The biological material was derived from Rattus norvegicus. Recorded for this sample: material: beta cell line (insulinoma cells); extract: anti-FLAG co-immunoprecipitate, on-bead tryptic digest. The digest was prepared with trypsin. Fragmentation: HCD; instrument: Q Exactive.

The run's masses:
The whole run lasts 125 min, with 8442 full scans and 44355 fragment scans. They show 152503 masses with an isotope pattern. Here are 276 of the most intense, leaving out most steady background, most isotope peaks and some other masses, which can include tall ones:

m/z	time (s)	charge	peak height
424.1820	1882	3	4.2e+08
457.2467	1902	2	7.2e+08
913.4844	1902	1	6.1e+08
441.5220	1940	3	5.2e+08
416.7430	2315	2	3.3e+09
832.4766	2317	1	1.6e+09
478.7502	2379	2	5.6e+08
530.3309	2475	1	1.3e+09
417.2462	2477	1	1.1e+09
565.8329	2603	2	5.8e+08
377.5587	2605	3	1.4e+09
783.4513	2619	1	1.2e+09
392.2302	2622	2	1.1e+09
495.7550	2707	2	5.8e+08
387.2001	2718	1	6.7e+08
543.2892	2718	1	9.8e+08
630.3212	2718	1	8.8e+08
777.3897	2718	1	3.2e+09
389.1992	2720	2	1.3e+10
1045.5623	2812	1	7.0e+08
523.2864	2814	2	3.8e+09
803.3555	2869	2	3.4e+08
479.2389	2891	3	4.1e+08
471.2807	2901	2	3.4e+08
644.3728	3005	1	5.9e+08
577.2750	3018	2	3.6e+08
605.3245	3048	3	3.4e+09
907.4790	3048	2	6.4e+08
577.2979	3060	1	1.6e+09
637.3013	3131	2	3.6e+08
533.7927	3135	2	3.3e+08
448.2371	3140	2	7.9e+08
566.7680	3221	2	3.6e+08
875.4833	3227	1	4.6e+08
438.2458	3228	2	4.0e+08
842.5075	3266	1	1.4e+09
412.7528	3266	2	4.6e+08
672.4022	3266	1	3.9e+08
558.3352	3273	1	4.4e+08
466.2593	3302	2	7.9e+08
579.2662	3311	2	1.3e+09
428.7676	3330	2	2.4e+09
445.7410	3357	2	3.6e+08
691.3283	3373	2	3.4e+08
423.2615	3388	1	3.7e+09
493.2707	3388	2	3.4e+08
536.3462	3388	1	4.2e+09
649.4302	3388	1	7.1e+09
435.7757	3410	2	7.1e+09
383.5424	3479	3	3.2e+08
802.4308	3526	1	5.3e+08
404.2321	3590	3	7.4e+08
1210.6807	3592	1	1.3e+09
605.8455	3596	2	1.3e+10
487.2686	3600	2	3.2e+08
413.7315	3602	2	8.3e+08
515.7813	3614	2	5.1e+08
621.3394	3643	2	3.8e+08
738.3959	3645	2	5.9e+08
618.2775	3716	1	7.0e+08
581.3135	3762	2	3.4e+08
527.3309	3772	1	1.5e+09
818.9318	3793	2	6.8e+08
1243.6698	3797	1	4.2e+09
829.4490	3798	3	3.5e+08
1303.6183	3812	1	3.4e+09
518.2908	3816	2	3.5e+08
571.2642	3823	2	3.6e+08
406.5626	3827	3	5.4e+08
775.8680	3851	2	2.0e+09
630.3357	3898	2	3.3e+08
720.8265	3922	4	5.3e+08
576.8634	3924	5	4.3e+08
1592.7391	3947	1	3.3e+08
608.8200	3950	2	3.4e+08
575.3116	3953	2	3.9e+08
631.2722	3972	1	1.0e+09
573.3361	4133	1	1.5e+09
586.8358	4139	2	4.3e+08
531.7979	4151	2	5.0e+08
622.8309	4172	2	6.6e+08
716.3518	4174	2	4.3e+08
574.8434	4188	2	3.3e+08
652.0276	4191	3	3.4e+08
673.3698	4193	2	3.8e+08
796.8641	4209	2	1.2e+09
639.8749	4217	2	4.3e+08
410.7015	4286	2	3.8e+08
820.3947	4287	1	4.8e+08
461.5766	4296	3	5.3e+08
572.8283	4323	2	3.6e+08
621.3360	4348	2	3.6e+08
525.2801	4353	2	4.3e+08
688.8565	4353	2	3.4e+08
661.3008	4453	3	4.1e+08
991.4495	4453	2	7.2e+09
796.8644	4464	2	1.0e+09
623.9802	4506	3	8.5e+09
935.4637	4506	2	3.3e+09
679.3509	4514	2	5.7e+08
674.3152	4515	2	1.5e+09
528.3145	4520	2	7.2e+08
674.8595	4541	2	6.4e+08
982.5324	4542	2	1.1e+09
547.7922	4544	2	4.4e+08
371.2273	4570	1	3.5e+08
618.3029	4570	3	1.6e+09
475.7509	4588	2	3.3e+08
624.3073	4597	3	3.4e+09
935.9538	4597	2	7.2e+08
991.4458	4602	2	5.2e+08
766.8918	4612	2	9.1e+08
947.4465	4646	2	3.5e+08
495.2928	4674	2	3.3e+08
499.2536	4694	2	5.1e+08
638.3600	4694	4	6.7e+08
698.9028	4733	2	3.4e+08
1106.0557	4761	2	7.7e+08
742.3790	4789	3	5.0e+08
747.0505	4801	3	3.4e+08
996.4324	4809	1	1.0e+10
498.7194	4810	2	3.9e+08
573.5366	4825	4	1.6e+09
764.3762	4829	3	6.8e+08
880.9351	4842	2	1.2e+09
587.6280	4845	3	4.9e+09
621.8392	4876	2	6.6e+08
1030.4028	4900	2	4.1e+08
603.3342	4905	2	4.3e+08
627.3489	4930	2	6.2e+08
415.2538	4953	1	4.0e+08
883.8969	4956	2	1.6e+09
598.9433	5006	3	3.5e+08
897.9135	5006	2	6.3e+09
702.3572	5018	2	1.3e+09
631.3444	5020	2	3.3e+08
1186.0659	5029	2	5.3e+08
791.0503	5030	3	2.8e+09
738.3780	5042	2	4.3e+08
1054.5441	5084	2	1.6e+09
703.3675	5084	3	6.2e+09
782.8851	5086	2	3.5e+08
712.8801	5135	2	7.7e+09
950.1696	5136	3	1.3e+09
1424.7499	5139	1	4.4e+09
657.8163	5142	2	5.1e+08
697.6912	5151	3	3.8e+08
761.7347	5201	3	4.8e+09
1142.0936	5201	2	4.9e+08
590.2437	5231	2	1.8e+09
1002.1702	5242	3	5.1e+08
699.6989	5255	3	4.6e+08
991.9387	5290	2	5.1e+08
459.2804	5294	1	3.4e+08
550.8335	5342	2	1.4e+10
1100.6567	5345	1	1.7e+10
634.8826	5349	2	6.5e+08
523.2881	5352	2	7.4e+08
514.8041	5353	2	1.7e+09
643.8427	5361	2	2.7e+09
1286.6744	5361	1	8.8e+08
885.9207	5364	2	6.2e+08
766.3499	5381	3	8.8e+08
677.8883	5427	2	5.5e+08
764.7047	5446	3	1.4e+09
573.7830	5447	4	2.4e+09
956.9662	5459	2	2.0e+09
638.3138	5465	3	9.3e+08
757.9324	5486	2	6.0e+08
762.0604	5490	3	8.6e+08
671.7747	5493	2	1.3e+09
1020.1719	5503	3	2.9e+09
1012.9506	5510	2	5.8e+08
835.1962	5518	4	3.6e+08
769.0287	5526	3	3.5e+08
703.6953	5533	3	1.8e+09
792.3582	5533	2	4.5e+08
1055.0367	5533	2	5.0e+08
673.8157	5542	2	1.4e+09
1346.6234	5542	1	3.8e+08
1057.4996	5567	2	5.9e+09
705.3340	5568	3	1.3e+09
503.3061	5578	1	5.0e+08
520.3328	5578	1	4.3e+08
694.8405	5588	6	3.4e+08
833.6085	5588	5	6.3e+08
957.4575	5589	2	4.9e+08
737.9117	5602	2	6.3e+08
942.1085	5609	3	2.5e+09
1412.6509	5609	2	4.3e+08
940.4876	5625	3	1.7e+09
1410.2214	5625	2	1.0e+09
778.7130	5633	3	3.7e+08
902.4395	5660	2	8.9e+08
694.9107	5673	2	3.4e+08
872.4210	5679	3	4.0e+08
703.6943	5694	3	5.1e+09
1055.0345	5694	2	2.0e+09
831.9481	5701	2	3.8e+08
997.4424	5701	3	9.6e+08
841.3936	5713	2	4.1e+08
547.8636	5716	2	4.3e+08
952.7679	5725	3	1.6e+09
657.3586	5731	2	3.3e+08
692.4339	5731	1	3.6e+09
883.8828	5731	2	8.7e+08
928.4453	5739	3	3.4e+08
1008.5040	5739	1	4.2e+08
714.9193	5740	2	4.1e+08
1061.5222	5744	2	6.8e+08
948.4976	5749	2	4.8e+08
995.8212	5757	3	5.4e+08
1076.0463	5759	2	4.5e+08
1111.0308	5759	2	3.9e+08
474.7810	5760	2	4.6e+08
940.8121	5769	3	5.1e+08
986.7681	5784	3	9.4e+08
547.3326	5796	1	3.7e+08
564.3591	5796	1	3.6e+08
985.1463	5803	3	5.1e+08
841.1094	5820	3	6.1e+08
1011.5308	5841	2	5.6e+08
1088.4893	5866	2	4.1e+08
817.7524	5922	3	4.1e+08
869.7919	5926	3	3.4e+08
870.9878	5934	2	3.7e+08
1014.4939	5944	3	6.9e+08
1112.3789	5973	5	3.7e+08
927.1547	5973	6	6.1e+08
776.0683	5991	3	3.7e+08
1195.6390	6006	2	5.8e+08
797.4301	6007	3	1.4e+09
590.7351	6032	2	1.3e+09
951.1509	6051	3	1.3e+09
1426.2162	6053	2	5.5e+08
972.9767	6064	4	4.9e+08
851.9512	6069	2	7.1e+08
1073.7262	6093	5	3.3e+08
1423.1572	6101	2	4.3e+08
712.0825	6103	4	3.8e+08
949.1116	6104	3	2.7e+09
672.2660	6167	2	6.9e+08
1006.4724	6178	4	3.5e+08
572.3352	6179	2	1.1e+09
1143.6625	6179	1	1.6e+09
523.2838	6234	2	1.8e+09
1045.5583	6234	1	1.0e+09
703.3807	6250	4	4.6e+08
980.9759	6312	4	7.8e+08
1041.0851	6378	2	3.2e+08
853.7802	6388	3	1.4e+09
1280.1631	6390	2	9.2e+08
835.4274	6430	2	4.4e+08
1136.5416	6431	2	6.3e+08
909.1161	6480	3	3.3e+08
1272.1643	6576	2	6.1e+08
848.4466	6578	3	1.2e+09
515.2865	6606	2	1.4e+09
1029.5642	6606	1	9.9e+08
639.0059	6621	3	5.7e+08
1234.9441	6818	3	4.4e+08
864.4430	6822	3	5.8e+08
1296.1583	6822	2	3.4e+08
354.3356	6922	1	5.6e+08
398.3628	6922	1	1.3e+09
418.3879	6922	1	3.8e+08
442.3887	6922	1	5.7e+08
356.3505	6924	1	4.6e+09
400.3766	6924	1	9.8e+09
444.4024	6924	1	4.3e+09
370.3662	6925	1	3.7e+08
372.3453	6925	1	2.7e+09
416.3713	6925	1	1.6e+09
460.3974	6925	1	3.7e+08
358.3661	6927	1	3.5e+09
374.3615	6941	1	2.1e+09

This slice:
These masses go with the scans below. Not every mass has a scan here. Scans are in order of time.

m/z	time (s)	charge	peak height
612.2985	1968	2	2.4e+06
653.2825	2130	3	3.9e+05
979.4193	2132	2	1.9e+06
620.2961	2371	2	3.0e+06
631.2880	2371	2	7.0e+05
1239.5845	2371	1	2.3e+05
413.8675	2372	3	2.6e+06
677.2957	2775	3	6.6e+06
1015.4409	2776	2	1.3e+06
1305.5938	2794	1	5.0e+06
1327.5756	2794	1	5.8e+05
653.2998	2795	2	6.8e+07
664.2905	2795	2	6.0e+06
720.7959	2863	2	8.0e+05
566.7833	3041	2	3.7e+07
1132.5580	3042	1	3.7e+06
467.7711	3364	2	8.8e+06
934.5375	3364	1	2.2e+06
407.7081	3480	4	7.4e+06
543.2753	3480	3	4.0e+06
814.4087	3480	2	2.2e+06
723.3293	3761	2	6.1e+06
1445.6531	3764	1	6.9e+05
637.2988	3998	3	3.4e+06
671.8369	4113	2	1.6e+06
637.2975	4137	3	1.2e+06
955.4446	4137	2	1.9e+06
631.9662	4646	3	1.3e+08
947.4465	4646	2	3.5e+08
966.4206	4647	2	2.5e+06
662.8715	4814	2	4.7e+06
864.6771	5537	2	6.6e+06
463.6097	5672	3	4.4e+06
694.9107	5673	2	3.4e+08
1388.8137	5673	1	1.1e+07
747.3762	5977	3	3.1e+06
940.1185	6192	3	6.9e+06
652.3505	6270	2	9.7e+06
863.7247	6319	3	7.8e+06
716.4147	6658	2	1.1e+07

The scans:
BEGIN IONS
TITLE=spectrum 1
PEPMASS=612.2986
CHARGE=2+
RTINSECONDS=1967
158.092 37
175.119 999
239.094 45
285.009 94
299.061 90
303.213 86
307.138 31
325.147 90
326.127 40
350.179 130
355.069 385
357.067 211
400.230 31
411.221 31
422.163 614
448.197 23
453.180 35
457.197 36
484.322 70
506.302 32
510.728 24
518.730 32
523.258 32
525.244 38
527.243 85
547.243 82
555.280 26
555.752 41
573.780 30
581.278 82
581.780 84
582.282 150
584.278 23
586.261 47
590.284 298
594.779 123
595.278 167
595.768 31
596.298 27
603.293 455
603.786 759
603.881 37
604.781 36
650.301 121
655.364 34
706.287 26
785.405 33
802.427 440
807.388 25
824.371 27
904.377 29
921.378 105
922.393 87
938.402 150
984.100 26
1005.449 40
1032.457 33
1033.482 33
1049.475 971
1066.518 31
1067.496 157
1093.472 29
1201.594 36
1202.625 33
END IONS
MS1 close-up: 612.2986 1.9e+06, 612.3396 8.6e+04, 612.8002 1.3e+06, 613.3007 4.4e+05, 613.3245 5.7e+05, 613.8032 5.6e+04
Assigned peaks: 175.119 y1 +R, 303.213 y2 +K, 655.364 y5 +HTN, 802.427 y6 +F, 527.243 y8²⁺ +ND[Cation:Na], 555.752 y9²⁺ +G, 422.163 b4, 706.287 b6 +FH, 921.378 b8 +TN, 1049.475 b9 +K, 525.244 b9²⁺, 158.092 y1-NH3, 400.230 y3-NH3, 785.405 y6-NH3, 518.730 y8-NH3²⁺, 1093.472 y9-NH3, 547.243 y9-NH3²⁺, 1032.457 b9-NH3, 603.293 parent-H2O²⁺, 603.786 parent-NH3²⁺
Best candidate: LGNDFHTNKR + a sodium ion in place of a proton (+21.982 Da) (site open) [90%]

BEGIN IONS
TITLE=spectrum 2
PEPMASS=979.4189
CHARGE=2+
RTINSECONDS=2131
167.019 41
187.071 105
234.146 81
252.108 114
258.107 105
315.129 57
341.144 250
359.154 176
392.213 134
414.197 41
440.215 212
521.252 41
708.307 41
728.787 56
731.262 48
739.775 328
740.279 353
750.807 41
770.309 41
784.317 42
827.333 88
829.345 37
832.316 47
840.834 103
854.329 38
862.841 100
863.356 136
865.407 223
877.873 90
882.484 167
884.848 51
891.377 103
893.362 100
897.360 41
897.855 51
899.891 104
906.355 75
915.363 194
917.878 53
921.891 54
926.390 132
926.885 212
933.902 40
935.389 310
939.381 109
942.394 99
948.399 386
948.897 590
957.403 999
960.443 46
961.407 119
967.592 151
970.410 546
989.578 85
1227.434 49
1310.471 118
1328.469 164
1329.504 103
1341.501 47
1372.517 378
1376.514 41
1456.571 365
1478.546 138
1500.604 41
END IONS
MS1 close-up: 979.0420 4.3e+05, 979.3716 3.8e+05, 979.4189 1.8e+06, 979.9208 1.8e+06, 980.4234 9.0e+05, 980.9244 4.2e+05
Assigned peaks: 234.146 y2 +SK, 392.213 y4 +SA, 521.252 y5 +E, 1372.517 y12, 1500.604 y13 +K, 750.807 y13²⁺, 921.891 y17²⁺, 187.071 b2 +DA, 258.107 b3 +A, 359.154 b4 +T, 827.333 b15²⁺, 862.841 b16²⁺ +A, 906.355 b17²⁺ +S, 877.873 y16-NH3²⁺, 341.144 b4-H2O, 440.215 b5-H2O, 854.329 b16-NH3²⁺, 897.360 b17-H2O²⁺, 897.855 b17-NH3²⁺, 970.410 parent-H2O²⁺
Best candidate: DAATVKPTENNEEESASK with a calcium ion in place of two protons (+37.947 Da); the site is not settled [90%]

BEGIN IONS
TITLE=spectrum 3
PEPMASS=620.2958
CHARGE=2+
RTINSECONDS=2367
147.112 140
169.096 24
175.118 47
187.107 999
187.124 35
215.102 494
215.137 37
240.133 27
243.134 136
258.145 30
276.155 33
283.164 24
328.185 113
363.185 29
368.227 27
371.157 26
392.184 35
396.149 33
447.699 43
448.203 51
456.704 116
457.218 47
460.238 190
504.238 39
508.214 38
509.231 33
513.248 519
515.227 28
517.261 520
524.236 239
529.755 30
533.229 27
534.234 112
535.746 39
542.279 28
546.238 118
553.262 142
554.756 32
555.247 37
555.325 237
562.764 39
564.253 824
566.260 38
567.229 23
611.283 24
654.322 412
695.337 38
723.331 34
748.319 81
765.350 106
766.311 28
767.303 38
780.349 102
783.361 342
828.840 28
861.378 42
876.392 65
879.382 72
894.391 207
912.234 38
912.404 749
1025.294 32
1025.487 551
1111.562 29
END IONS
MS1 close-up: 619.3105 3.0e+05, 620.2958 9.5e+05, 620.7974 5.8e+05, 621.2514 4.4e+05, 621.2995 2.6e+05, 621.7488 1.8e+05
Assigned peaks: 147.112 y1 +K, 276.155 y2 +E, 363.185 y3 +S, 460.238 y4 +P, 517.261 y5 +G, 654.322 y6 +H, 783.361 y7 +E, 392.184 y7²⁺, 912.404 y8 +E, 456.704 y8²⁺, 1025.487 y9 +I, 513.248 y9²⁺, 215.102 b2 +DV, 328.185 b3 +I, 723.331 b6 +EEH, 780.349 b7 +G, 258.145 y2-H2O, 765.350 y7-H2O, 894.391 y8-H2O, 447.699 y8-H2O²⁺, 504.238 y9-H2O²⁺, 187.107 a2, 695.337 a6, 611.283 parent-H2O²⁺, 215.137 int(IE-CO), 243.134 int(IE), 371.157 int(GPSE), 396.149 int(EEH), 509.231 int(IEEH)
Best candidate: DVIEEHGPSEK [99%]

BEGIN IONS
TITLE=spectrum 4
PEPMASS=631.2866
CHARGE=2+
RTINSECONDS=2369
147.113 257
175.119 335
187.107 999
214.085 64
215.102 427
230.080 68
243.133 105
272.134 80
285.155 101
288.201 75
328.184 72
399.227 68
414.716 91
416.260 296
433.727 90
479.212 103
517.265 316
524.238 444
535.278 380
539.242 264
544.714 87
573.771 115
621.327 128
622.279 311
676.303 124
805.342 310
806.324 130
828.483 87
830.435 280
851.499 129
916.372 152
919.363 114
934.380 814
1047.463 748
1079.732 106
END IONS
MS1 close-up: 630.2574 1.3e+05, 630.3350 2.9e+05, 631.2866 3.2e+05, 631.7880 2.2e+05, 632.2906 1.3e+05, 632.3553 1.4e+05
Compared with scan 3, this peptide measures about 21.98 Da heavier. Recurring here: scan 3's b2, b3 and y1. Shifted by that mass: that scan's y5 to 539.242, y6 to 676.303, y7 to 805.342, y8 to 934.380, y9 to 1047.463.
Assigned peaks: 147.113 y1 +K, 539.242 y5, 676.303 y6 +H, 805.342 y7 +E, 934.380 y8 +E, 1047.463 y9 +I, 524.238 y9²⁺, 573.771 y10²⁺ +V, 215.102 b2 +DV, 328.184 b3 +I, 916.372 y8-H2O, 187.107 a2, 622.279 parent-H2O²⁺, 243.133 int(IE)
Best candidate: DVIEEHGPSEK with a sodium ion in place of a proton (+21.982 Da); the site is not settled [90%]

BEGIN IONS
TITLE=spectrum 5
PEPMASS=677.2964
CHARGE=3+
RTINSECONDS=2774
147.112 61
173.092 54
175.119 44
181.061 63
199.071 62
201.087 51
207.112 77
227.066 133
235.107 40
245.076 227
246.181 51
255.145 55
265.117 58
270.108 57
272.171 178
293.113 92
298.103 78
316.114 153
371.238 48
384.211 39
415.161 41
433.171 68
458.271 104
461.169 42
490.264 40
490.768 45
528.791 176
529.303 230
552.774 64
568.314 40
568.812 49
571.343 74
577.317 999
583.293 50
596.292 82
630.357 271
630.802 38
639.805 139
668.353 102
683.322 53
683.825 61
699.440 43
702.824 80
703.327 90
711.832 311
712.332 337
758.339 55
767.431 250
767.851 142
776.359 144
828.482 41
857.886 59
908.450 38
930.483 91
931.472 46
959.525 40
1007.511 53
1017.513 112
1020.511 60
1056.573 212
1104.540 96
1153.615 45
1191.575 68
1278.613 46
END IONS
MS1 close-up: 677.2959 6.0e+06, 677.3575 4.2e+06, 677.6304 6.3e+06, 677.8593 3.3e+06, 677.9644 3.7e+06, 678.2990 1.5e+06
Assigned peaks: 175.119 y1 +R, 272.171 y2 +P, 371.238 y3 +V, 458.271 y4 +S, 529.303 y5 +A, 630.357 y6 +T, 384.211 y7²⁺ +H, 930.483 y8 +Y, 1017.513 y9 +S, 1104.540 y10 +S, 552.774 y10²⁺, 1191.575 y11 +S, 596.292 y11²⁺, 1278.613 y12 +S, 639.805 y12²⁺, 683.322 y13²⁺ +S, 711.832 y14²⁺ +G, 776.359 y15²⁺ +E, 857.886 y16²⁺ +Y, 245.076 b2 +ED, 316.114 b3 +A, 255.145 y2-NH3, 630.802 y12-H2O²⁺, 702.824 y14-H2O²⁺, 703.327 y14-NH3²⁺, 767.851 y15-NH3²⁺, 227.066 b2-H2O, 298.103 b3-H2O, 461.169 b4-H2O, 173.092 int(TA), 207.112 int(AY-CO), 235.107 int(AY), 265.117 int(YE-CO), 293.113 int(YE), 683.825 y13²⁺ M+1, 712.332 y14²⁺ M+1
Best candidate: EDAYEGSSSSSYHTASVPR [99%]

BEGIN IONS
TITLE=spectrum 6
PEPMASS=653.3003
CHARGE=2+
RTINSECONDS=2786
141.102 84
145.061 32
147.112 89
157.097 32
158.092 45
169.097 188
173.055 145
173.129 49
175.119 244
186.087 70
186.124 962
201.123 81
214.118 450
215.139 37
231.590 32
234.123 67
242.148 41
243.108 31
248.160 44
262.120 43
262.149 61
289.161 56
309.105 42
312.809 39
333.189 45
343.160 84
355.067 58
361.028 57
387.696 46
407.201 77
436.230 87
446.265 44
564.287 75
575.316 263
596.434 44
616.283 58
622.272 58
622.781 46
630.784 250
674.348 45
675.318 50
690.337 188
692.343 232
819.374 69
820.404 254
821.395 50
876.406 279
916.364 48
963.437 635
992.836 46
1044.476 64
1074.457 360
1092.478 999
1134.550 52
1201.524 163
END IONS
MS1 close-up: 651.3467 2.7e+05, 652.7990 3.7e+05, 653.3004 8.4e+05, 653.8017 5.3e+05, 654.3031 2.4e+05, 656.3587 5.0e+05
Assigned peaks: 175.119 y1 +R, 262.149 y2 +S, 333.189 y3 +A, 446.265 y4 +L, 575.316 y5 +E, 690.337 y6 +D, 819.374 y7 +E, 876.406 y8 +G, 963.437 y9 +S, 1092.478 y10 +E, 214.118 b2 +NV, 343.160 b3 +E, 158.092 y1-NH3, 1074.457 y10-H2O, 186.124 a2, 145.061 int(SG)
Best candidate: NVESGEDELASR [99%]

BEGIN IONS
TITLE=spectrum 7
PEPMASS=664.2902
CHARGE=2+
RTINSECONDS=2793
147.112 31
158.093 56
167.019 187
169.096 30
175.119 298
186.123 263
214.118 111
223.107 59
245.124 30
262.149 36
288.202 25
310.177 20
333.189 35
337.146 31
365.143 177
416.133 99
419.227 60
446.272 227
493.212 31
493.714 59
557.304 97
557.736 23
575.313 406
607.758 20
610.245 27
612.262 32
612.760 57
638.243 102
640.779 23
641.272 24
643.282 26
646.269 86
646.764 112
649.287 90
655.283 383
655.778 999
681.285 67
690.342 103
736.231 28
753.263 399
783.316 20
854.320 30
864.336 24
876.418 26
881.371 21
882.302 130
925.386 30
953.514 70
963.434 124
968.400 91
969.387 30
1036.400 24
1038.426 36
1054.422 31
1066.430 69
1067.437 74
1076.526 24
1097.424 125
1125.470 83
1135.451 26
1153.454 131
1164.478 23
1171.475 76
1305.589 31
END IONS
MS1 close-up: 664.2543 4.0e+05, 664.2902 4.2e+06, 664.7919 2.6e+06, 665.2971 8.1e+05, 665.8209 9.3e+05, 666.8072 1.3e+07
Relative to scan 6, the neutral mass is about 21.98 Da heavier. The peaks in common include that scan's y1, y2, y3, y4, y5, y6, y8 and y9. Moved by the same mass: scan 6's b3 to 365.143.
Assigned peaks: 175.119 y1 +R, 262.149 y2 +S, 333.189 y3 +A, 446.272 y4 +L, 575.313 y5 +E, 690.342 y6 +D, 876.418 y8 +GE, 963.434 y9 +S, 557.736 y10²⁺ +E[Cation:Na], 214.118 b2 +NV, 365.143 b3 +E[Cation:Na], 638.243 b6 +SGE, 753.263 b7 +D, 882.302 b8 +E, 1066.430 b10 +LA, 1153.454 b11 +S, 158.093 y1-NH3, 245.124 y2-NH3, 557.304 y5-H2O, 1097.424 y10-NH3, 736.231 b7-NH3, 1135.451 b11-H2O, 186.123 a2, 337.146 a3, 610.245 a6, 1125.470 a11, 655.283 parent-H2O²⁺, 655.778 parent-NH3²⁺, 1067.437 b10 M+1
Best candidate: NVESGEDELASR and a sodium ion in place of a proton (+21.982 Da), position not fixed by the fragments [90%]

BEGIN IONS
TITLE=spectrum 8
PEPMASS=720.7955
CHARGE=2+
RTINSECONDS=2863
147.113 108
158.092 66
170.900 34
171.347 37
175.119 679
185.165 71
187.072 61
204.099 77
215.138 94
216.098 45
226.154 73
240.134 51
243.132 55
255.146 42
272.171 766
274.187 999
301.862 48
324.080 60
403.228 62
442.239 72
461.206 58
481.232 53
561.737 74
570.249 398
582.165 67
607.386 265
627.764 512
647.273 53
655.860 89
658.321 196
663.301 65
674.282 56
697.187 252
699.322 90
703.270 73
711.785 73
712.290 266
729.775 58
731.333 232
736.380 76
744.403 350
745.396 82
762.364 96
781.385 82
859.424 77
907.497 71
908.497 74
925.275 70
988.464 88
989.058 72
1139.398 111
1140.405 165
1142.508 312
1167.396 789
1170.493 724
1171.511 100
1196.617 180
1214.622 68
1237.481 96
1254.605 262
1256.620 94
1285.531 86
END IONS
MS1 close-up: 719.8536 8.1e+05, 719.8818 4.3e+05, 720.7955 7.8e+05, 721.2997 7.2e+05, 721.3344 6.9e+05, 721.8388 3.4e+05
Assigned peaks: 175.119 y1 +R, 274.187 y2 +V, 403.228 y3 +E, 744.403 y6 +NNL, 859.424 y7 +D, 988.464 y8 +E, 627.764 y10²⁺ +D[Cation:Na]E, 187.072 b2 +GE, 324.080 b3 +D[Cation:Na], 582.165 b5 +EE, 697.187 b6 +D, 925.275 b8 +NN, 1167.396 b10 +LE, 158.092 y1-NH3, 1237.481 y10-NH3, 711.785 parent-H2O²⁺, 712.290 parent-NH3²⁺, 215.138 int(LE-CO), 243.132 int(LE)
Best candidate: GEDEEDNNLEVR + a sodium ion in place of a proton (+21.982 Da) (site open) [90%]

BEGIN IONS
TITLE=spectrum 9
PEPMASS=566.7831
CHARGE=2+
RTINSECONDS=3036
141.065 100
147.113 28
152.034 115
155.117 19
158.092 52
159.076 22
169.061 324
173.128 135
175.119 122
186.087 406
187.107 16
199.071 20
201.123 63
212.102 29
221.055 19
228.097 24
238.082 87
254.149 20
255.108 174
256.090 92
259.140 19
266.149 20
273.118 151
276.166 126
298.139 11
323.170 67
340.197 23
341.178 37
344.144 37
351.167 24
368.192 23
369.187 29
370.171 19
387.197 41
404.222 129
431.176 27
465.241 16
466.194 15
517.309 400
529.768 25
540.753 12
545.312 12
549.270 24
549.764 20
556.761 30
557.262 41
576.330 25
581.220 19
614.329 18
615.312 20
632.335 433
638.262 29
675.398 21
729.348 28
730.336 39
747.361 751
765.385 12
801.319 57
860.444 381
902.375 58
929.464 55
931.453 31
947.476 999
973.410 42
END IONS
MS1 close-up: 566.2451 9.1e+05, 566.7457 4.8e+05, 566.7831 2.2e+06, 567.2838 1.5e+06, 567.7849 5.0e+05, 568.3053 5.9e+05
Assigned peaks: 175.119 y1 +R, 276.166 y2 +T, 404.222 y3 +Q, 517.309 y4 +L, 632.335 y5 +D, 747.361 y6 +D, 860.444 y7 +L, 947.476 y8 +S, 186.087 b2 +GQ, 273.118 b3 +S, 259.140 y2-NH3, 387.197 y3-NH3, 614.329 y5-H2O, 615.312 y5-NH3, 730.336 y6-NH3, 929.464 y8-H2O, 465.241 y8-H2O²⁺, 169.061 b2-NH3, 255.108 b3-H2O, 256.090 b3-NH3, 368.192 b4-H2O, 158.092 a2, 173.128 int(SL-CO), 201.123 int(SL), 344.144 int(LDD), 431.176 int(SLDD)
Best candidate: GQSLDDLQTR [99%]

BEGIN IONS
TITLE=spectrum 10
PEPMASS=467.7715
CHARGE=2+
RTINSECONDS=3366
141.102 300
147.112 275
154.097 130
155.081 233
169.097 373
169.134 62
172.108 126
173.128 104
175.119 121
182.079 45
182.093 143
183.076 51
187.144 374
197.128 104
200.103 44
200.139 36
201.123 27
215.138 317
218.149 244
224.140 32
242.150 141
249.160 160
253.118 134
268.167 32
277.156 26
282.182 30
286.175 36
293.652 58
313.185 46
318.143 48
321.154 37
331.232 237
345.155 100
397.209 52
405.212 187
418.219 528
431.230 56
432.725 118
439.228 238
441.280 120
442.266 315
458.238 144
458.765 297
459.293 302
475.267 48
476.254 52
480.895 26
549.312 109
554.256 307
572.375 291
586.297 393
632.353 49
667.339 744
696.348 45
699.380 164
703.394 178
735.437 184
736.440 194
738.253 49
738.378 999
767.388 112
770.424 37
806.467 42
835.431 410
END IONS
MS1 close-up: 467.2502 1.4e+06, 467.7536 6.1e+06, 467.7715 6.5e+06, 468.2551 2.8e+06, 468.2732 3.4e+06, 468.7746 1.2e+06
Assigned peaks: 147.112 y1 +K, 218.149 y2 +A, 331.232 y3 +L, 459.293 y4 +Q, 572.375 y5 +I, 735.437 y6 +Y, 806.467 y7 +A, 200.103 b2 +QA, 476.254 b4 +YI, 200.139 y2-H2O, 201.123 y2-NH3, 441.280 y4-H2O, 442.266 y4-NH3, 182.093 b2-H2O, 183.076 b2-NH3, 345.155 b3-H2O, 458.238 b4-H2O, 586.297 b5-H2O, 699.380 b6-H2O, 770.424 b7-H2O, 172.108 a2, 458.765 parent-H2O²⁺, 313.185 int(QLA), 405.212 int(YIQ)
Best candidate: QAYIQLAK [99%]
Further peaks fit a co-eluting peptide: VPALDTYR/2 at m/z 467.75, with 175.119 y1, 197.128 b2, 268.167 b3, 439.228 y3, 554.256 y4, 667.339 y5, 738.378 y6, 835.431 y7

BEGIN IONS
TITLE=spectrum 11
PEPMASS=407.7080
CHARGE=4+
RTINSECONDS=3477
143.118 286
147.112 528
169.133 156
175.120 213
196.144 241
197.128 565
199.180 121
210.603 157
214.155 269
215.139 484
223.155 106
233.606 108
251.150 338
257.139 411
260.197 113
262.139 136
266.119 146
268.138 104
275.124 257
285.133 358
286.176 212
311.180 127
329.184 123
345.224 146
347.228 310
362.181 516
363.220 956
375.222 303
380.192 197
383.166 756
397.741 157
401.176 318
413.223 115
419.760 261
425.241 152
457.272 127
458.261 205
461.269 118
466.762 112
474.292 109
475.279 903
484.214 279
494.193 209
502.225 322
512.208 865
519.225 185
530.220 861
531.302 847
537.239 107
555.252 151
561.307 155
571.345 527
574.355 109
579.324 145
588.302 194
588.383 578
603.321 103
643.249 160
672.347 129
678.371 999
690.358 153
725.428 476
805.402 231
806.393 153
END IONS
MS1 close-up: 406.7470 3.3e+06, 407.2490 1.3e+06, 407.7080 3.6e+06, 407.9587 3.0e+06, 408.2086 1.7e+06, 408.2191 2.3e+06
Assigned peaks: 147.112 y1 +K, 260.197 y2 +L, 347.228 y3 +S, 725.428 y6 +HLQ, 363.220 y6²⁺, 419.760 y7²⁺ +I, 401.176 b3 +ERD, 530.220 b4 +E, 457.272 y4-H2O, 458.261 y4-NH3, 571.345 y5-NH3, 286.176 y5-NH3²⁺, 268.138 b2-H2O, 383.166 b3-H2O, 512.208 b4-H2O, 643.249 b5-H2O, 502.225 a4, 223.155 int(IH-CO), 251.150 int(IH), 329.184 int(LQS), 362.181 int(EIH-H2O), 380.192 int(EIH)
Best candidate: ERDEMEIHLQSLK [99%]

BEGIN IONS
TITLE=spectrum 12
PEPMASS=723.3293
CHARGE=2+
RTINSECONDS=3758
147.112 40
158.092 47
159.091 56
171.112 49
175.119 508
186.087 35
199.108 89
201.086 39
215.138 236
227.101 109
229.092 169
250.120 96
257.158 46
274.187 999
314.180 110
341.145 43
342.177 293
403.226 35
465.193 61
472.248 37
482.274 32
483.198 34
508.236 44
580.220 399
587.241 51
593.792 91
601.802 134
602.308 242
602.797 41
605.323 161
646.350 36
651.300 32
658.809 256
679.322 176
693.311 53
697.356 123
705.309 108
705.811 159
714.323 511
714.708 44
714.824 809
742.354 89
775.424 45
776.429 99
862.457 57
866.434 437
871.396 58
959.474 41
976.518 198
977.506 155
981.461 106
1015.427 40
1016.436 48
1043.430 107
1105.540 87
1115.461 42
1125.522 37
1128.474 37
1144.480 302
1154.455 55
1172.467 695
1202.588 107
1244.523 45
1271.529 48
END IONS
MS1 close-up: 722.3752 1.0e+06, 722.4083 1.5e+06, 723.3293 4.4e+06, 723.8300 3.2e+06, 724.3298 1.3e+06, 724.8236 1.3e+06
Assigned peaks: 175.119 y1 +R, 274.187 y2 +V, 403.226 y3 +E, 646.350 y6 +SGV, 866.434 y8 +GY, 981.461 y9 +D, 465.193 b4, 580.220 b5 +D, 1043.430 b10, 1172.467 b11 +E, 1271.529 b12 +V, 158.092 y1-NH3, 257.158 y2-NH3, 1154.455 b11-H2O, 1015.427 a10, 1144.480 a11, 714.323 parent-H2O²⁺, 201.086 int(AE), 714.824 parent-H2O²⁺ M+1, 1016.436 a10 M+1
Best candidate: ELAEDGYSGVEVR plus a sodium ion in place of a proton (+21.982 Da), site not determined [90%]

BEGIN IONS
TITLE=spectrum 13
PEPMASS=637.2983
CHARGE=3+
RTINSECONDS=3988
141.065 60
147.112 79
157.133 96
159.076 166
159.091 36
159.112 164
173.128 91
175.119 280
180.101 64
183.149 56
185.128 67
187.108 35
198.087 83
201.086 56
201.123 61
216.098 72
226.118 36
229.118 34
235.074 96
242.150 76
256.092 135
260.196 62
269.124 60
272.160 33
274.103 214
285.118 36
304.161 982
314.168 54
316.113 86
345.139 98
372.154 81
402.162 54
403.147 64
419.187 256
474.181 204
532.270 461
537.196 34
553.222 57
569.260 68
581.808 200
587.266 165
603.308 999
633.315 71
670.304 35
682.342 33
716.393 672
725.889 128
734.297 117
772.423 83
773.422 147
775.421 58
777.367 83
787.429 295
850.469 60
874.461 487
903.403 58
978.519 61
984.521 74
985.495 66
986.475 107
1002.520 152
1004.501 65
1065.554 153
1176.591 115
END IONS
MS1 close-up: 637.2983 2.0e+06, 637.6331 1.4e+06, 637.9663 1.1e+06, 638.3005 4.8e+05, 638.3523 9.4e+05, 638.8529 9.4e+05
Assigned peaks: 175.119 y1 +R, 304.161 y2 +E, 419.187 y3 +D, 532.270 y4 +L, 603.308 y5 +A, 716.393 y6 +L, 787.429 y7 +A, 874.461 y8 +S, 1002.520 y9 +Q, 1176.591 y11 +SS, 159.076 b2 +AS, 274.103 b3 +D, 345.139 b4 +A, 474.181 b5 +E, 587.266 b6 +I, 734.297 b7 +M[Oxidation], 402.162 y3-NH3, 985.495 y9-NH3, 141.065 b2-H2O, 256.092 b3-H2O, 569.260 b6-H2O, 670.304 b7-CH4SO, 157.133 int(AL-CO), 185.128 int(AL), 198.087 int(SQ-H2O), 201.086 int(AE), 201.123 int(LD-CO), 216.098 int(SQ), 229.118 int(LD), 235.074 int(M[Oxidation]S), 272.160 int(SAL), 314.168 int(AEI), 316.113 int(DAE), 403.147 int(SDAE)
Best candidate: ASDAEIM[Oxidation]SSQSALALDER [99%]

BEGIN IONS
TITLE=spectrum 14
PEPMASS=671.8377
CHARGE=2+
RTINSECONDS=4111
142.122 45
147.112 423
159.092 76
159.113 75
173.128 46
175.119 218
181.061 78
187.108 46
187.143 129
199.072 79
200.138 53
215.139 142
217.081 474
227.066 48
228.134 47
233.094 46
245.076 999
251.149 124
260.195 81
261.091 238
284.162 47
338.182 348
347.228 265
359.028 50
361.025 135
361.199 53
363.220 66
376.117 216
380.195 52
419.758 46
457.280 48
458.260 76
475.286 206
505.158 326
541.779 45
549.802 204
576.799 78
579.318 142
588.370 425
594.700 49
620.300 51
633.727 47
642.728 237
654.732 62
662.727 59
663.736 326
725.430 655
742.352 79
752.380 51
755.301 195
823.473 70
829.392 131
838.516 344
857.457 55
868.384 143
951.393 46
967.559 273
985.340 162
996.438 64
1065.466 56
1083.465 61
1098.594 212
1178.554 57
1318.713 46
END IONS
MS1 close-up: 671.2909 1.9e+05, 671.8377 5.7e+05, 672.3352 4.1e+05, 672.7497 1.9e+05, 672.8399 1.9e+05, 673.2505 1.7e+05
Relative to scan 11, this peptide measures about 285.14 Da lighter. The peaks in common include scan 11's y1, y2, y3, y6, y6²⁺ and y7²⁺. Moved by the same mass: scan 11's b4 to 245.076 (b2 here).
Assigned peaks: 147.112 y1 +K, 260.195 y2 +L, 347.228 y3 +S, 475.286 y4 +Q, 588.370 y5 +L, 725.430 y6 +H, 363.220 y6²⁺, 838.516 y7 +I, 419.758 y7²⁺, 967.559 y8 +E, 1098.594 y9 +M, 549.802 y9²⁺, 245.076 b2 +DE, 376.117 b3 +M, 505.158 b4 +E, 755.301 b6 +IH, 868.384 b7 +L, 996.438 b8 +Q, 1083.465 b9 +S, 457.280 y4-H2O, 458.260 y4-NH3, 227.066 b2-H2O, 1065.466 b9-H2O, 1178.554 b10-H2O, 217.081 a2, 233.094 int(EM-CO), 251.149 int(IH), 261.091 int(EM), 380.195 int(EIH)
Best candidate: DEMEIHLQSLK [99%]

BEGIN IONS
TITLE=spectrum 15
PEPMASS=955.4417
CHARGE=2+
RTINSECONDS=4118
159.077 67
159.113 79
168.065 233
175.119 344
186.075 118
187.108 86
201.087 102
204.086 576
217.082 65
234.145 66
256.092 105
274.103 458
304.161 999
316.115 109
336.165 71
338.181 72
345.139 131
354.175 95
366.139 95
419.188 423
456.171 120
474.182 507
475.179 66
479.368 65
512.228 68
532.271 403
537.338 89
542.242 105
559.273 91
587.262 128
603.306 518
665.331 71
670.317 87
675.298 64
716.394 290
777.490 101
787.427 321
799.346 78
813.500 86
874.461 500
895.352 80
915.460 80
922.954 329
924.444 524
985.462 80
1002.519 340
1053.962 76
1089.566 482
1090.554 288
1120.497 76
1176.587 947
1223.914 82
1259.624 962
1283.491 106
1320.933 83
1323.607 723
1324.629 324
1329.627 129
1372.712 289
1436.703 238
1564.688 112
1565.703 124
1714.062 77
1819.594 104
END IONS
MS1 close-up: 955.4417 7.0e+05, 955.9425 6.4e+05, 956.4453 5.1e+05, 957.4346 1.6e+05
The same neutral mass as scan 13, in a different charge state, but 2 min later. Recurring here: that scan's y3, y4, y5, y6, y7, y8, y9 and y11.
Assigned peaks: 175.119 y1 +R, 304.161 y2 +E, 419.188 y3 +D, 532.271 y4 +L, 603.306 y5 +A, 716.394 y6 +L, 787.427 y7 +A, 874.461 y8 +S, 1002.519 y9 +Q, 1176.587 y11 +SS, 1323.607 y12 +M[Oxidation], 1436.703 y13 +I, 159.077 b2 +AS, 274.103 b3 +D, 345.139 b4 +A, 474.182 b5 +E, 587.262 b6 +I, 1259.624 y12-CH4SO, 1372.712 y13-CH4SO, 256.092 b3-H2O, 456.171 b5-H2O, 559.273 a6, 201.087 int(AE), 316.115 int(DAE)
Best candidate: ASDAEIM[Oxidation]SSQSALALDER [99%]

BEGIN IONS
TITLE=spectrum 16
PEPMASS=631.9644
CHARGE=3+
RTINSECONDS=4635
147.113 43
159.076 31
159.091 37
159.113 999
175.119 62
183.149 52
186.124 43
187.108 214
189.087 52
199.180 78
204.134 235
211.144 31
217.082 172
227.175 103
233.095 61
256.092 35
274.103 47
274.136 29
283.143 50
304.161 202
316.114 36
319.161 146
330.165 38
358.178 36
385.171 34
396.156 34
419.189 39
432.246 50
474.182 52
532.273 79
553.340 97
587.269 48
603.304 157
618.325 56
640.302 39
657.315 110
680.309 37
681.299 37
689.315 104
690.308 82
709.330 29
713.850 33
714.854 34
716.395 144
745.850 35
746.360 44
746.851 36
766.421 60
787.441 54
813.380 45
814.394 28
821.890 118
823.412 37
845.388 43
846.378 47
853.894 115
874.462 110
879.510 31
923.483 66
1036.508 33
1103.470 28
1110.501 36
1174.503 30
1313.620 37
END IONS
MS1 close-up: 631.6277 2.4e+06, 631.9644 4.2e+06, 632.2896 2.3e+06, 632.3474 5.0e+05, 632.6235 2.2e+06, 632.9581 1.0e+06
Against scan 15, the neutral mass is about 16.00 Da lighter. The peaks in common include that scan's b6, y1, y2, y3, y4, y5, y6 and y8.
Assigned peaks: 175.119 y1 +R, 304.161 y2 +E, 419.189 y3 +D, 532.273 y4 +L, 603.304 y5 +A, 716.395 y6 +L, 874.462 y8 +SA, 159.076 b2 +AS, 274.103 b3 +D, 474.182 b5 +AE, 587.269 b6 +I, 256.092 b3-H2O, 316.114 int(DAE)
Best candidate: ASDAEIMSSQSALALDER [99%]

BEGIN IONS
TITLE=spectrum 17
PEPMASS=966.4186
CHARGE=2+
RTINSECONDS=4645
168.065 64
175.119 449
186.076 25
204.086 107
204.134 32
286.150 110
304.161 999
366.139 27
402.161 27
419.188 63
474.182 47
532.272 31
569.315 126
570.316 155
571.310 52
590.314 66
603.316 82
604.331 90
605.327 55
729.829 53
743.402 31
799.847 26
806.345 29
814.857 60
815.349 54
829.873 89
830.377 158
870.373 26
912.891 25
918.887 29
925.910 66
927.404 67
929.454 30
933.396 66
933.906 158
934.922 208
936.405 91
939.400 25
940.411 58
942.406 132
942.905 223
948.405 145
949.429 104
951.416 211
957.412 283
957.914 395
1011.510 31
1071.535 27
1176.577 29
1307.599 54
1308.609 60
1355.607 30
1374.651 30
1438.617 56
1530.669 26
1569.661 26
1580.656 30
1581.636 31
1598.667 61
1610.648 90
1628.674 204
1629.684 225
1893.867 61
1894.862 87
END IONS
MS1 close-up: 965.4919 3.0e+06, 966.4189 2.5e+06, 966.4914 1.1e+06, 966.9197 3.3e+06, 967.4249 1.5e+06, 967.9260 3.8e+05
Assigned peaks: none made
Best candidate: unassigned

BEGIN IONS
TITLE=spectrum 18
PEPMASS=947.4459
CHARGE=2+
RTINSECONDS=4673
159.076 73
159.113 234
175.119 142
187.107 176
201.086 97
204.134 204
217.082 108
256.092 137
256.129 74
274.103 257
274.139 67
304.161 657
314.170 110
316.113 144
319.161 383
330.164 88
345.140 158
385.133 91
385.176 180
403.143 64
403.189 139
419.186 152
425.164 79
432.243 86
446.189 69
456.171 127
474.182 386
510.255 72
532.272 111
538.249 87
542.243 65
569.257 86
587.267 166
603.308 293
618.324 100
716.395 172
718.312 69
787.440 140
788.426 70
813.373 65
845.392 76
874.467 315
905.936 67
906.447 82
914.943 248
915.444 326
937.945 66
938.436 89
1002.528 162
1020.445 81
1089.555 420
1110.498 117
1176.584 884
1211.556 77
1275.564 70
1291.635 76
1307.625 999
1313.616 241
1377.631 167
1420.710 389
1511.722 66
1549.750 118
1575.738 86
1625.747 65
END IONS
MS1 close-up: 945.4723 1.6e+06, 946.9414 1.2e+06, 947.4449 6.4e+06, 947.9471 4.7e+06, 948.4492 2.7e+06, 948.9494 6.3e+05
The same neutral mass as scan 16, at another charge. Recurring here: scan 16's b6, y1, y2, y3, y4, y5, y6 and y8.
Assigned peaks: 175.119 y1 +R, 304.161 y2 +E, 419.186 y3 +D, 532.272 y4 +L, 603.308 y5 +A, 716.395 y6 +L, 874.467 y8 +SA, 1002.528 y9 +Q, 1089.555 y10 +S, 1176.584 y11 +S, 1307.625 y12 +M, 1420.710 y13 +I, 1549.750 y14 +E, 159.076 b2 +AS, 274.103 b3 +D, 345.140 b4 +A, 474.182 b5 +E, 587.267 b6 +I, 718.312 b7 +M, 256.092 b3-H2O, 456.171 b5-H2O, 569.257 b6-H2O, 446.189 a5, 938.436 parent-H2O²⁺, 201.086 int(AE), 314.170 int(AEI), 316.113 int(DAE), 403.143 int(SDAE)
Best candidate: ASDAEIMSSQSALALDER [99%]

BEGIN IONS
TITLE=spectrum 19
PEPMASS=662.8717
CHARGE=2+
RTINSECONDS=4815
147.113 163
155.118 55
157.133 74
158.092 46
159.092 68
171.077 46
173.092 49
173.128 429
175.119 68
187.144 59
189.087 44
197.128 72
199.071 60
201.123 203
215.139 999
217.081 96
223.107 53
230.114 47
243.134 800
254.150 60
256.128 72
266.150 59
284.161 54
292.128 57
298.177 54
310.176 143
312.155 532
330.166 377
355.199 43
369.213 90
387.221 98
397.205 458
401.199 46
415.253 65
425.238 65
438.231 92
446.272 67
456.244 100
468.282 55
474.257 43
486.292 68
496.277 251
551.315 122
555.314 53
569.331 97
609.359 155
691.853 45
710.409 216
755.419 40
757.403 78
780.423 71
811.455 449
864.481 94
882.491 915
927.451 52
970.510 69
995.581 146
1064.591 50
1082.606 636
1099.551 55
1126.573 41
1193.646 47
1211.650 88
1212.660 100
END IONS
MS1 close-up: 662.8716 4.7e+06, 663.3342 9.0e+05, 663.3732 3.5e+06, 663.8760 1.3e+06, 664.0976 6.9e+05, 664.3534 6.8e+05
Assigned peaks: 147.113 y1 +K, 310.176 y2 +Y, 397.205 y3 +S, 496.277 y4 +V, 609.359 y5 +L, 710.409 y6 +T, 811.455 y7 +T, 882.491 y8 +A, 995.581 y9 +I, 1082.606 y10 +S, 1211.650 y11 +E, 243.134 b2 +LE, 330.166 b3 +S, 864.481 y8-H2O, 1064.591 y10-H2O, 1193.646 y11-H2O, 312.155 b3-H2O, 425.238 b4-H2O, 215.139 a2, 173.092 int(AT), 173.128 int(SI-CO), 189.087 int(ES-CO), 199.071 int(ES-H2O), 201.123 int(SI), 217.081 int(ES), 387.221 int(IATT), 401.199 int(ESIA), 415.253 int(TTLV), 1212.660 y11 M+1
Best candidate: LESIATTLVSYK [99%]

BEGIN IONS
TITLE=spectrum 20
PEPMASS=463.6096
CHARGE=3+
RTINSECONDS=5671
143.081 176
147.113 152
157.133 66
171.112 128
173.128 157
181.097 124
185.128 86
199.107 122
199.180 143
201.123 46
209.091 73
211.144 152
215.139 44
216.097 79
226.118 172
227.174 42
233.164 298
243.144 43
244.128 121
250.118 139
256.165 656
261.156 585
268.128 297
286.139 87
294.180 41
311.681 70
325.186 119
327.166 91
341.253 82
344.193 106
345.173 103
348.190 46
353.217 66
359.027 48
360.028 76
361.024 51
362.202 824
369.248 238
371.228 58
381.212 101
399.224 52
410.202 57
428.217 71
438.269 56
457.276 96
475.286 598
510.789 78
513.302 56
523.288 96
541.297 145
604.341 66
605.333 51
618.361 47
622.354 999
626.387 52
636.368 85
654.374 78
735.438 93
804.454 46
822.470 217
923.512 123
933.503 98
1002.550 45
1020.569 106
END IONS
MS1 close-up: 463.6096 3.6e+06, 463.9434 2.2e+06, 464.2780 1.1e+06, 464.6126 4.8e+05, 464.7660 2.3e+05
Assigned peaks: 147.113 y1 +K, 261.156 y2 +N, 362.202 y3 +T, 475.286 y4 +L, 622.354 y5 +F, 311.681 y5²⁺, 735.438 y6 +I, 822.470 y7 +S, 923.512 y8 +T, 1020.569 y9 +P, 510.789 y9²⁺, 143.081 b2 +AA, 256.165 b3 +I, 369.248 b4 +L, 654.374 b7 +PTS, 243.144 y2-H2O, 244.128 y2-NH3, 344.193 y3-H2O, 345.173 y3-NH3, 457.276 y4-H2O, 604.341 y5-H2O, 605.333 y5-NH3, 804.454 y7-H2O, 1002.550 y9-H2O, 636.368 b7-H2O, 341.253 a4, 626.387 a7, 157.133 int(AI-CO), 171.112 int(PT-CO), 173.128 int(SI-CO), 181.097 int(PT-H2O), 185.128 int(AI), 199.107 int(PT), 199.180 int(IL-CO), 201.123 int(SI), 211.144 int(LP), 215.139 int(LT), 216.097 int(TN), 227.174 int(IL), 268.128 int(PTS-H2O), 286.139 int(PTS), 348.190 int(SIF), 399.224 int(LPTS)
Best candidate: AAILPTSIFLTNK [99%]

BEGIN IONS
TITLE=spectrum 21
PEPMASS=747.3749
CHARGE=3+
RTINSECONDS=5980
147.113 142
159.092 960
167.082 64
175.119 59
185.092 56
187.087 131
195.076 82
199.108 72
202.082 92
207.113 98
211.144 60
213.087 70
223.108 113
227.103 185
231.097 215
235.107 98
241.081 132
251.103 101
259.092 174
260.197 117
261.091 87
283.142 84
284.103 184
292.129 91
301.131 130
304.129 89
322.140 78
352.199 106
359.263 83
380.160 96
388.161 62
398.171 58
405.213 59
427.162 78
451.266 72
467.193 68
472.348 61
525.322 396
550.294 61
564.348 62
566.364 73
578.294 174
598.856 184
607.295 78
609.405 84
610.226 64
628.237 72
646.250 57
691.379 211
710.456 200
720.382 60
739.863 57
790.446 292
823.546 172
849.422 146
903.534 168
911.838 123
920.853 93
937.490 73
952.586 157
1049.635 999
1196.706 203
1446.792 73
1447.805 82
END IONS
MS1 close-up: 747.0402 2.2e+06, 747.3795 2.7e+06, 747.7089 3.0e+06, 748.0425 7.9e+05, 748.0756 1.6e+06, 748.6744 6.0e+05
Assigned peaks: 147.113 y1 +K, 260.197 y2 +I, 359.263 y3 +V, 472.348 y4 +I, 609.405 y5 +H, 710.456 y6 +T, 823.546 y7 +I, 952.586 y8 +E, 1049.635 y9 +P, 525.322 y9²⁺, 1196.706 y10 +F, 598.856 y10²⁺, 1446.792 y12 +SY, 259.092 b2 +EE, 646.250 b5 +WNS, 241.081 b2-H2O, 427.162 b3-H2O, 628.237 b5-H2O, 231.097 a2, 199.108 int(PE-CO), 202.082 int(NS), 207.113 int(SF-CO), 223.108 int(SY-CO), 227.103 int(PE), 235.107 int(SF), 251.103 int(SY), 301.131 int(WN), 304.129 int(SFS-H2O), 322.140 int(SFS), 352.199 int(ITH), 380.160 int(FSY-H2O), 388.161 int(WNS), 398.171 int(FSY), 451.266 int(THIV), 578.294 int(PEITH), 691.379 int(PEITHI), 159.092 imm W, 1447.805 y12 M+1
Best candidate: EEWNSFSYFPEITHIVIK with an M+1 precursor [99%]

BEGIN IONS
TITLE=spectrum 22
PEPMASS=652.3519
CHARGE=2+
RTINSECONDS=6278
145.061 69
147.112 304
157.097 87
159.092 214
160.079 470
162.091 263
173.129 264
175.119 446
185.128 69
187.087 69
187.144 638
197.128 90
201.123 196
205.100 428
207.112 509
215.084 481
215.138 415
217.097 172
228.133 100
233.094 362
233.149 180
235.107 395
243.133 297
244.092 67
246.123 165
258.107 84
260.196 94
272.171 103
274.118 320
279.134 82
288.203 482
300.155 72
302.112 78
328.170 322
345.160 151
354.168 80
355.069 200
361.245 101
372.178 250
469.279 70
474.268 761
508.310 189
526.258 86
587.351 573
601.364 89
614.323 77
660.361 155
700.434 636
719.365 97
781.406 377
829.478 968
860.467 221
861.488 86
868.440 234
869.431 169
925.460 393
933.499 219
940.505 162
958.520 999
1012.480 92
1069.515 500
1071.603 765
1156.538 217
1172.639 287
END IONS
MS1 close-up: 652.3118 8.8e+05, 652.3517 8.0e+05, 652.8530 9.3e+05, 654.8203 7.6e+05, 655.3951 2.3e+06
Assigned peaks: 175.119 y1 +R, 288.203 y2 +I, 474.268 y4 +GE, 587.351 y5 +L, 700.434 y6 +L, 829.478 y7 +E, 958.520 y8 +E, 1071.603 y9 +L, 233.094 b2 +MT, 940.505 y8-H2O, 215.084 b2-H2O, 328.170 b3-H2O, 205.100 a2, 187.144 int(TL-CO), 197.128 int(TL-H2O), 215.138 int(TL), 243.133 int(LE), 300.155 int(LGE), 354.168 int(LEE-H2O), 372.178 int(LEE)
Best candidate: MTLEELLGEIR [99%]

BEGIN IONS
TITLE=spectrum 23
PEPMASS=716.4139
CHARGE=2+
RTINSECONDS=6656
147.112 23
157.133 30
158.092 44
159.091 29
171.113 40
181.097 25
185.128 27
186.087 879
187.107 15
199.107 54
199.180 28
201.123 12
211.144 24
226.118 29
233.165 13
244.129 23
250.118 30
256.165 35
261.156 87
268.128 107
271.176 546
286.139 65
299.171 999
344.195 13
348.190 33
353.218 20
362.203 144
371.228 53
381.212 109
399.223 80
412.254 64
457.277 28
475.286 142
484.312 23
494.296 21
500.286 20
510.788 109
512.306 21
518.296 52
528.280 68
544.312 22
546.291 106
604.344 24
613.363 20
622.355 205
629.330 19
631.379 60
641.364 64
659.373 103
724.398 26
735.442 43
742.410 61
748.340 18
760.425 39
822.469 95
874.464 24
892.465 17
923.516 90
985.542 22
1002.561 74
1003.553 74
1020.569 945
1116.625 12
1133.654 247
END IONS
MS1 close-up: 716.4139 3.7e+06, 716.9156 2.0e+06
Compared with scan 20, this peptide measures about 43.01 Da heavier. Recurring here: scan 20's y3, y4, y5, y6, y7, y8, y9 and y9²⁺. Moved by the same mass: that scan's b2 to 186.087, b3 to 299.171, b4 to 412.254.
Assigned peaks: 147.112 y1 +K, 261.156 y2 +N, 362.203 y3 +T, 475.286 y4 +L, 622.355 y5 +F, 735.442 y6 +I, 822.469 y7 +S, 923.516 y8 +T, 1020.569 y9 +P, 510.788 y9²⁺, 1133.654 y10 +L, 186.087 b2 +[Carbamyl]-AA, 299.171 b3 +I, 412.254 b4 +L, 244.129 y2-NH3, 344.195 y3-H2O, 457.277 y4-H2O, 604.344 y5-H2O, 1002.561 y9-H2O, 1003.553 y9-NH3, 1116.625 y10-NH3, 158.092 a2, 271.176 a3, 157.133 int(AI-CO), 171.113 int(PT-CO), 181.097 int(PT-H2O), 185.128 int(AI), 199.107 int(PT), 201.123 int(SI), 211.144 int(LP), 268.128 int(PTS-H2O), 286.139 int(PTS), 348.190 int(SIF), 399.223 int(LPTS), 546.291 int(PTSIF), 659.373 int(PTSIFL)
Best candidate: [Carbamyl]-AAILPTSIFLTNK [85%]

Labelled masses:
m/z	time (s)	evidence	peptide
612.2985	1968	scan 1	LGNDFHTNKR with a sodium ion in place of a proton (+21.982 Da); the site is not settled
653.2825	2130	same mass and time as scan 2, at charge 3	DAATVKPTENNEEESASK with a calcium ion in place of two protons (+37.947 Da); the site is not settled
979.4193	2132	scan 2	DAATVKPTENNEEESASK, carrying a calcium ion in place of two protons (+37.947 Da) at an undetermined site
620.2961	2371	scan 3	DVIEEHGPSEK
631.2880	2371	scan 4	DVIEEHGPSEK and a sodium ion in place of a proton (+21.982 Da), position not fixed by the fragments
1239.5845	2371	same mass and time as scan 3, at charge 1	DVIEEHGPSEK
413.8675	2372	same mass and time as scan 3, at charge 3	DVIEEHGPSEK
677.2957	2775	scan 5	EDAYEGSSSSSYHTASVPR
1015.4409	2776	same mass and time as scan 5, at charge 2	EDAYEGSSSSSYHTASVPR
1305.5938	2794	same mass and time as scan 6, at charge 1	NVESGEDELASR
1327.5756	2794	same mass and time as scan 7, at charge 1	NVESGEDELASR, carrying a sodium ion in place of a proton (+21.982 Da) at an undetermined site
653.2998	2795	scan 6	NVESGEDELASR
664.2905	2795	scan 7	NVESGEDELASR and a sodium ion in place of a proton (+21.982 Da), position not fixed by the fragments
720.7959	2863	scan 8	GEDEEDNNLEVR with a sodium ion in place of a proton (+21.982 Da) (unlocalised)
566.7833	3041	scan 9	GQSLDDLQTR
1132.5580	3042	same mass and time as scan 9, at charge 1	GQSLDDLQTR
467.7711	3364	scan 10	QAYIQLAK
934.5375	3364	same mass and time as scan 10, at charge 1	QAYIQLAK
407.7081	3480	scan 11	ERDEMEIHLQSLK
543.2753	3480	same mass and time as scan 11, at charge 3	ERDEMEIHLQSLK
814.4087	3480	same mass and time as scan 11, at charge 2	ERDEMEIHLQSLK
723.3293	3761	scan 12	ELAEDGYSGVEVR with a sodium ion in place of a proton (+21.982 Da); the site is not settled
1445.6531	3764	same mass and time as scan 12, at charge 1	ELAEDGYSGVEVR plus a sodium ion in place of a proton (+21.982 Da), site not determined
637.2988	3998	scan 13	ASDAEIM[Oxidation]SSQSALALDER
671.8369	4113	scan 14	DEMEIHLQSLK
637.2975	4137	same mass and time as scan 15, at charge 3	ASDAEIM[Oxidation]SSQSALALDER
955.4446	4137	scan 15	ASDAEIM[Oxidation]SSQSALALDER
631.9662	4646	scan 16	ASDAEIMSSQSALALDER
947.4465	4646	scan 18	ASDAEIMSSQSALALDER
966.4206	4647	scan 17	unknown
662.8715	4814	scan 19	LESIATTLVSYK
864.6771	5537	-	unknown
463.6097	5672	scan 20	AAILPTSIFLTNK
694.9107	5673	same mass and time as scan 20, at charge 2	AAILPTSIFLTNK
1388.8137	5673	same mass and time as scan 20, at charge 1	AAILPTSIFLTNK
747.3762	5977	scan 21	EEWNSFSYFPEITHIVIK with an M+1 precursor
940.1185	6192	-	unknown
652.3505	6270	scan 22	MTLEELLGEIR
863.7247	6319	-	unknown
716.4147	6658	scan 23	[Carbamyl]-AAILPTSIFLTNK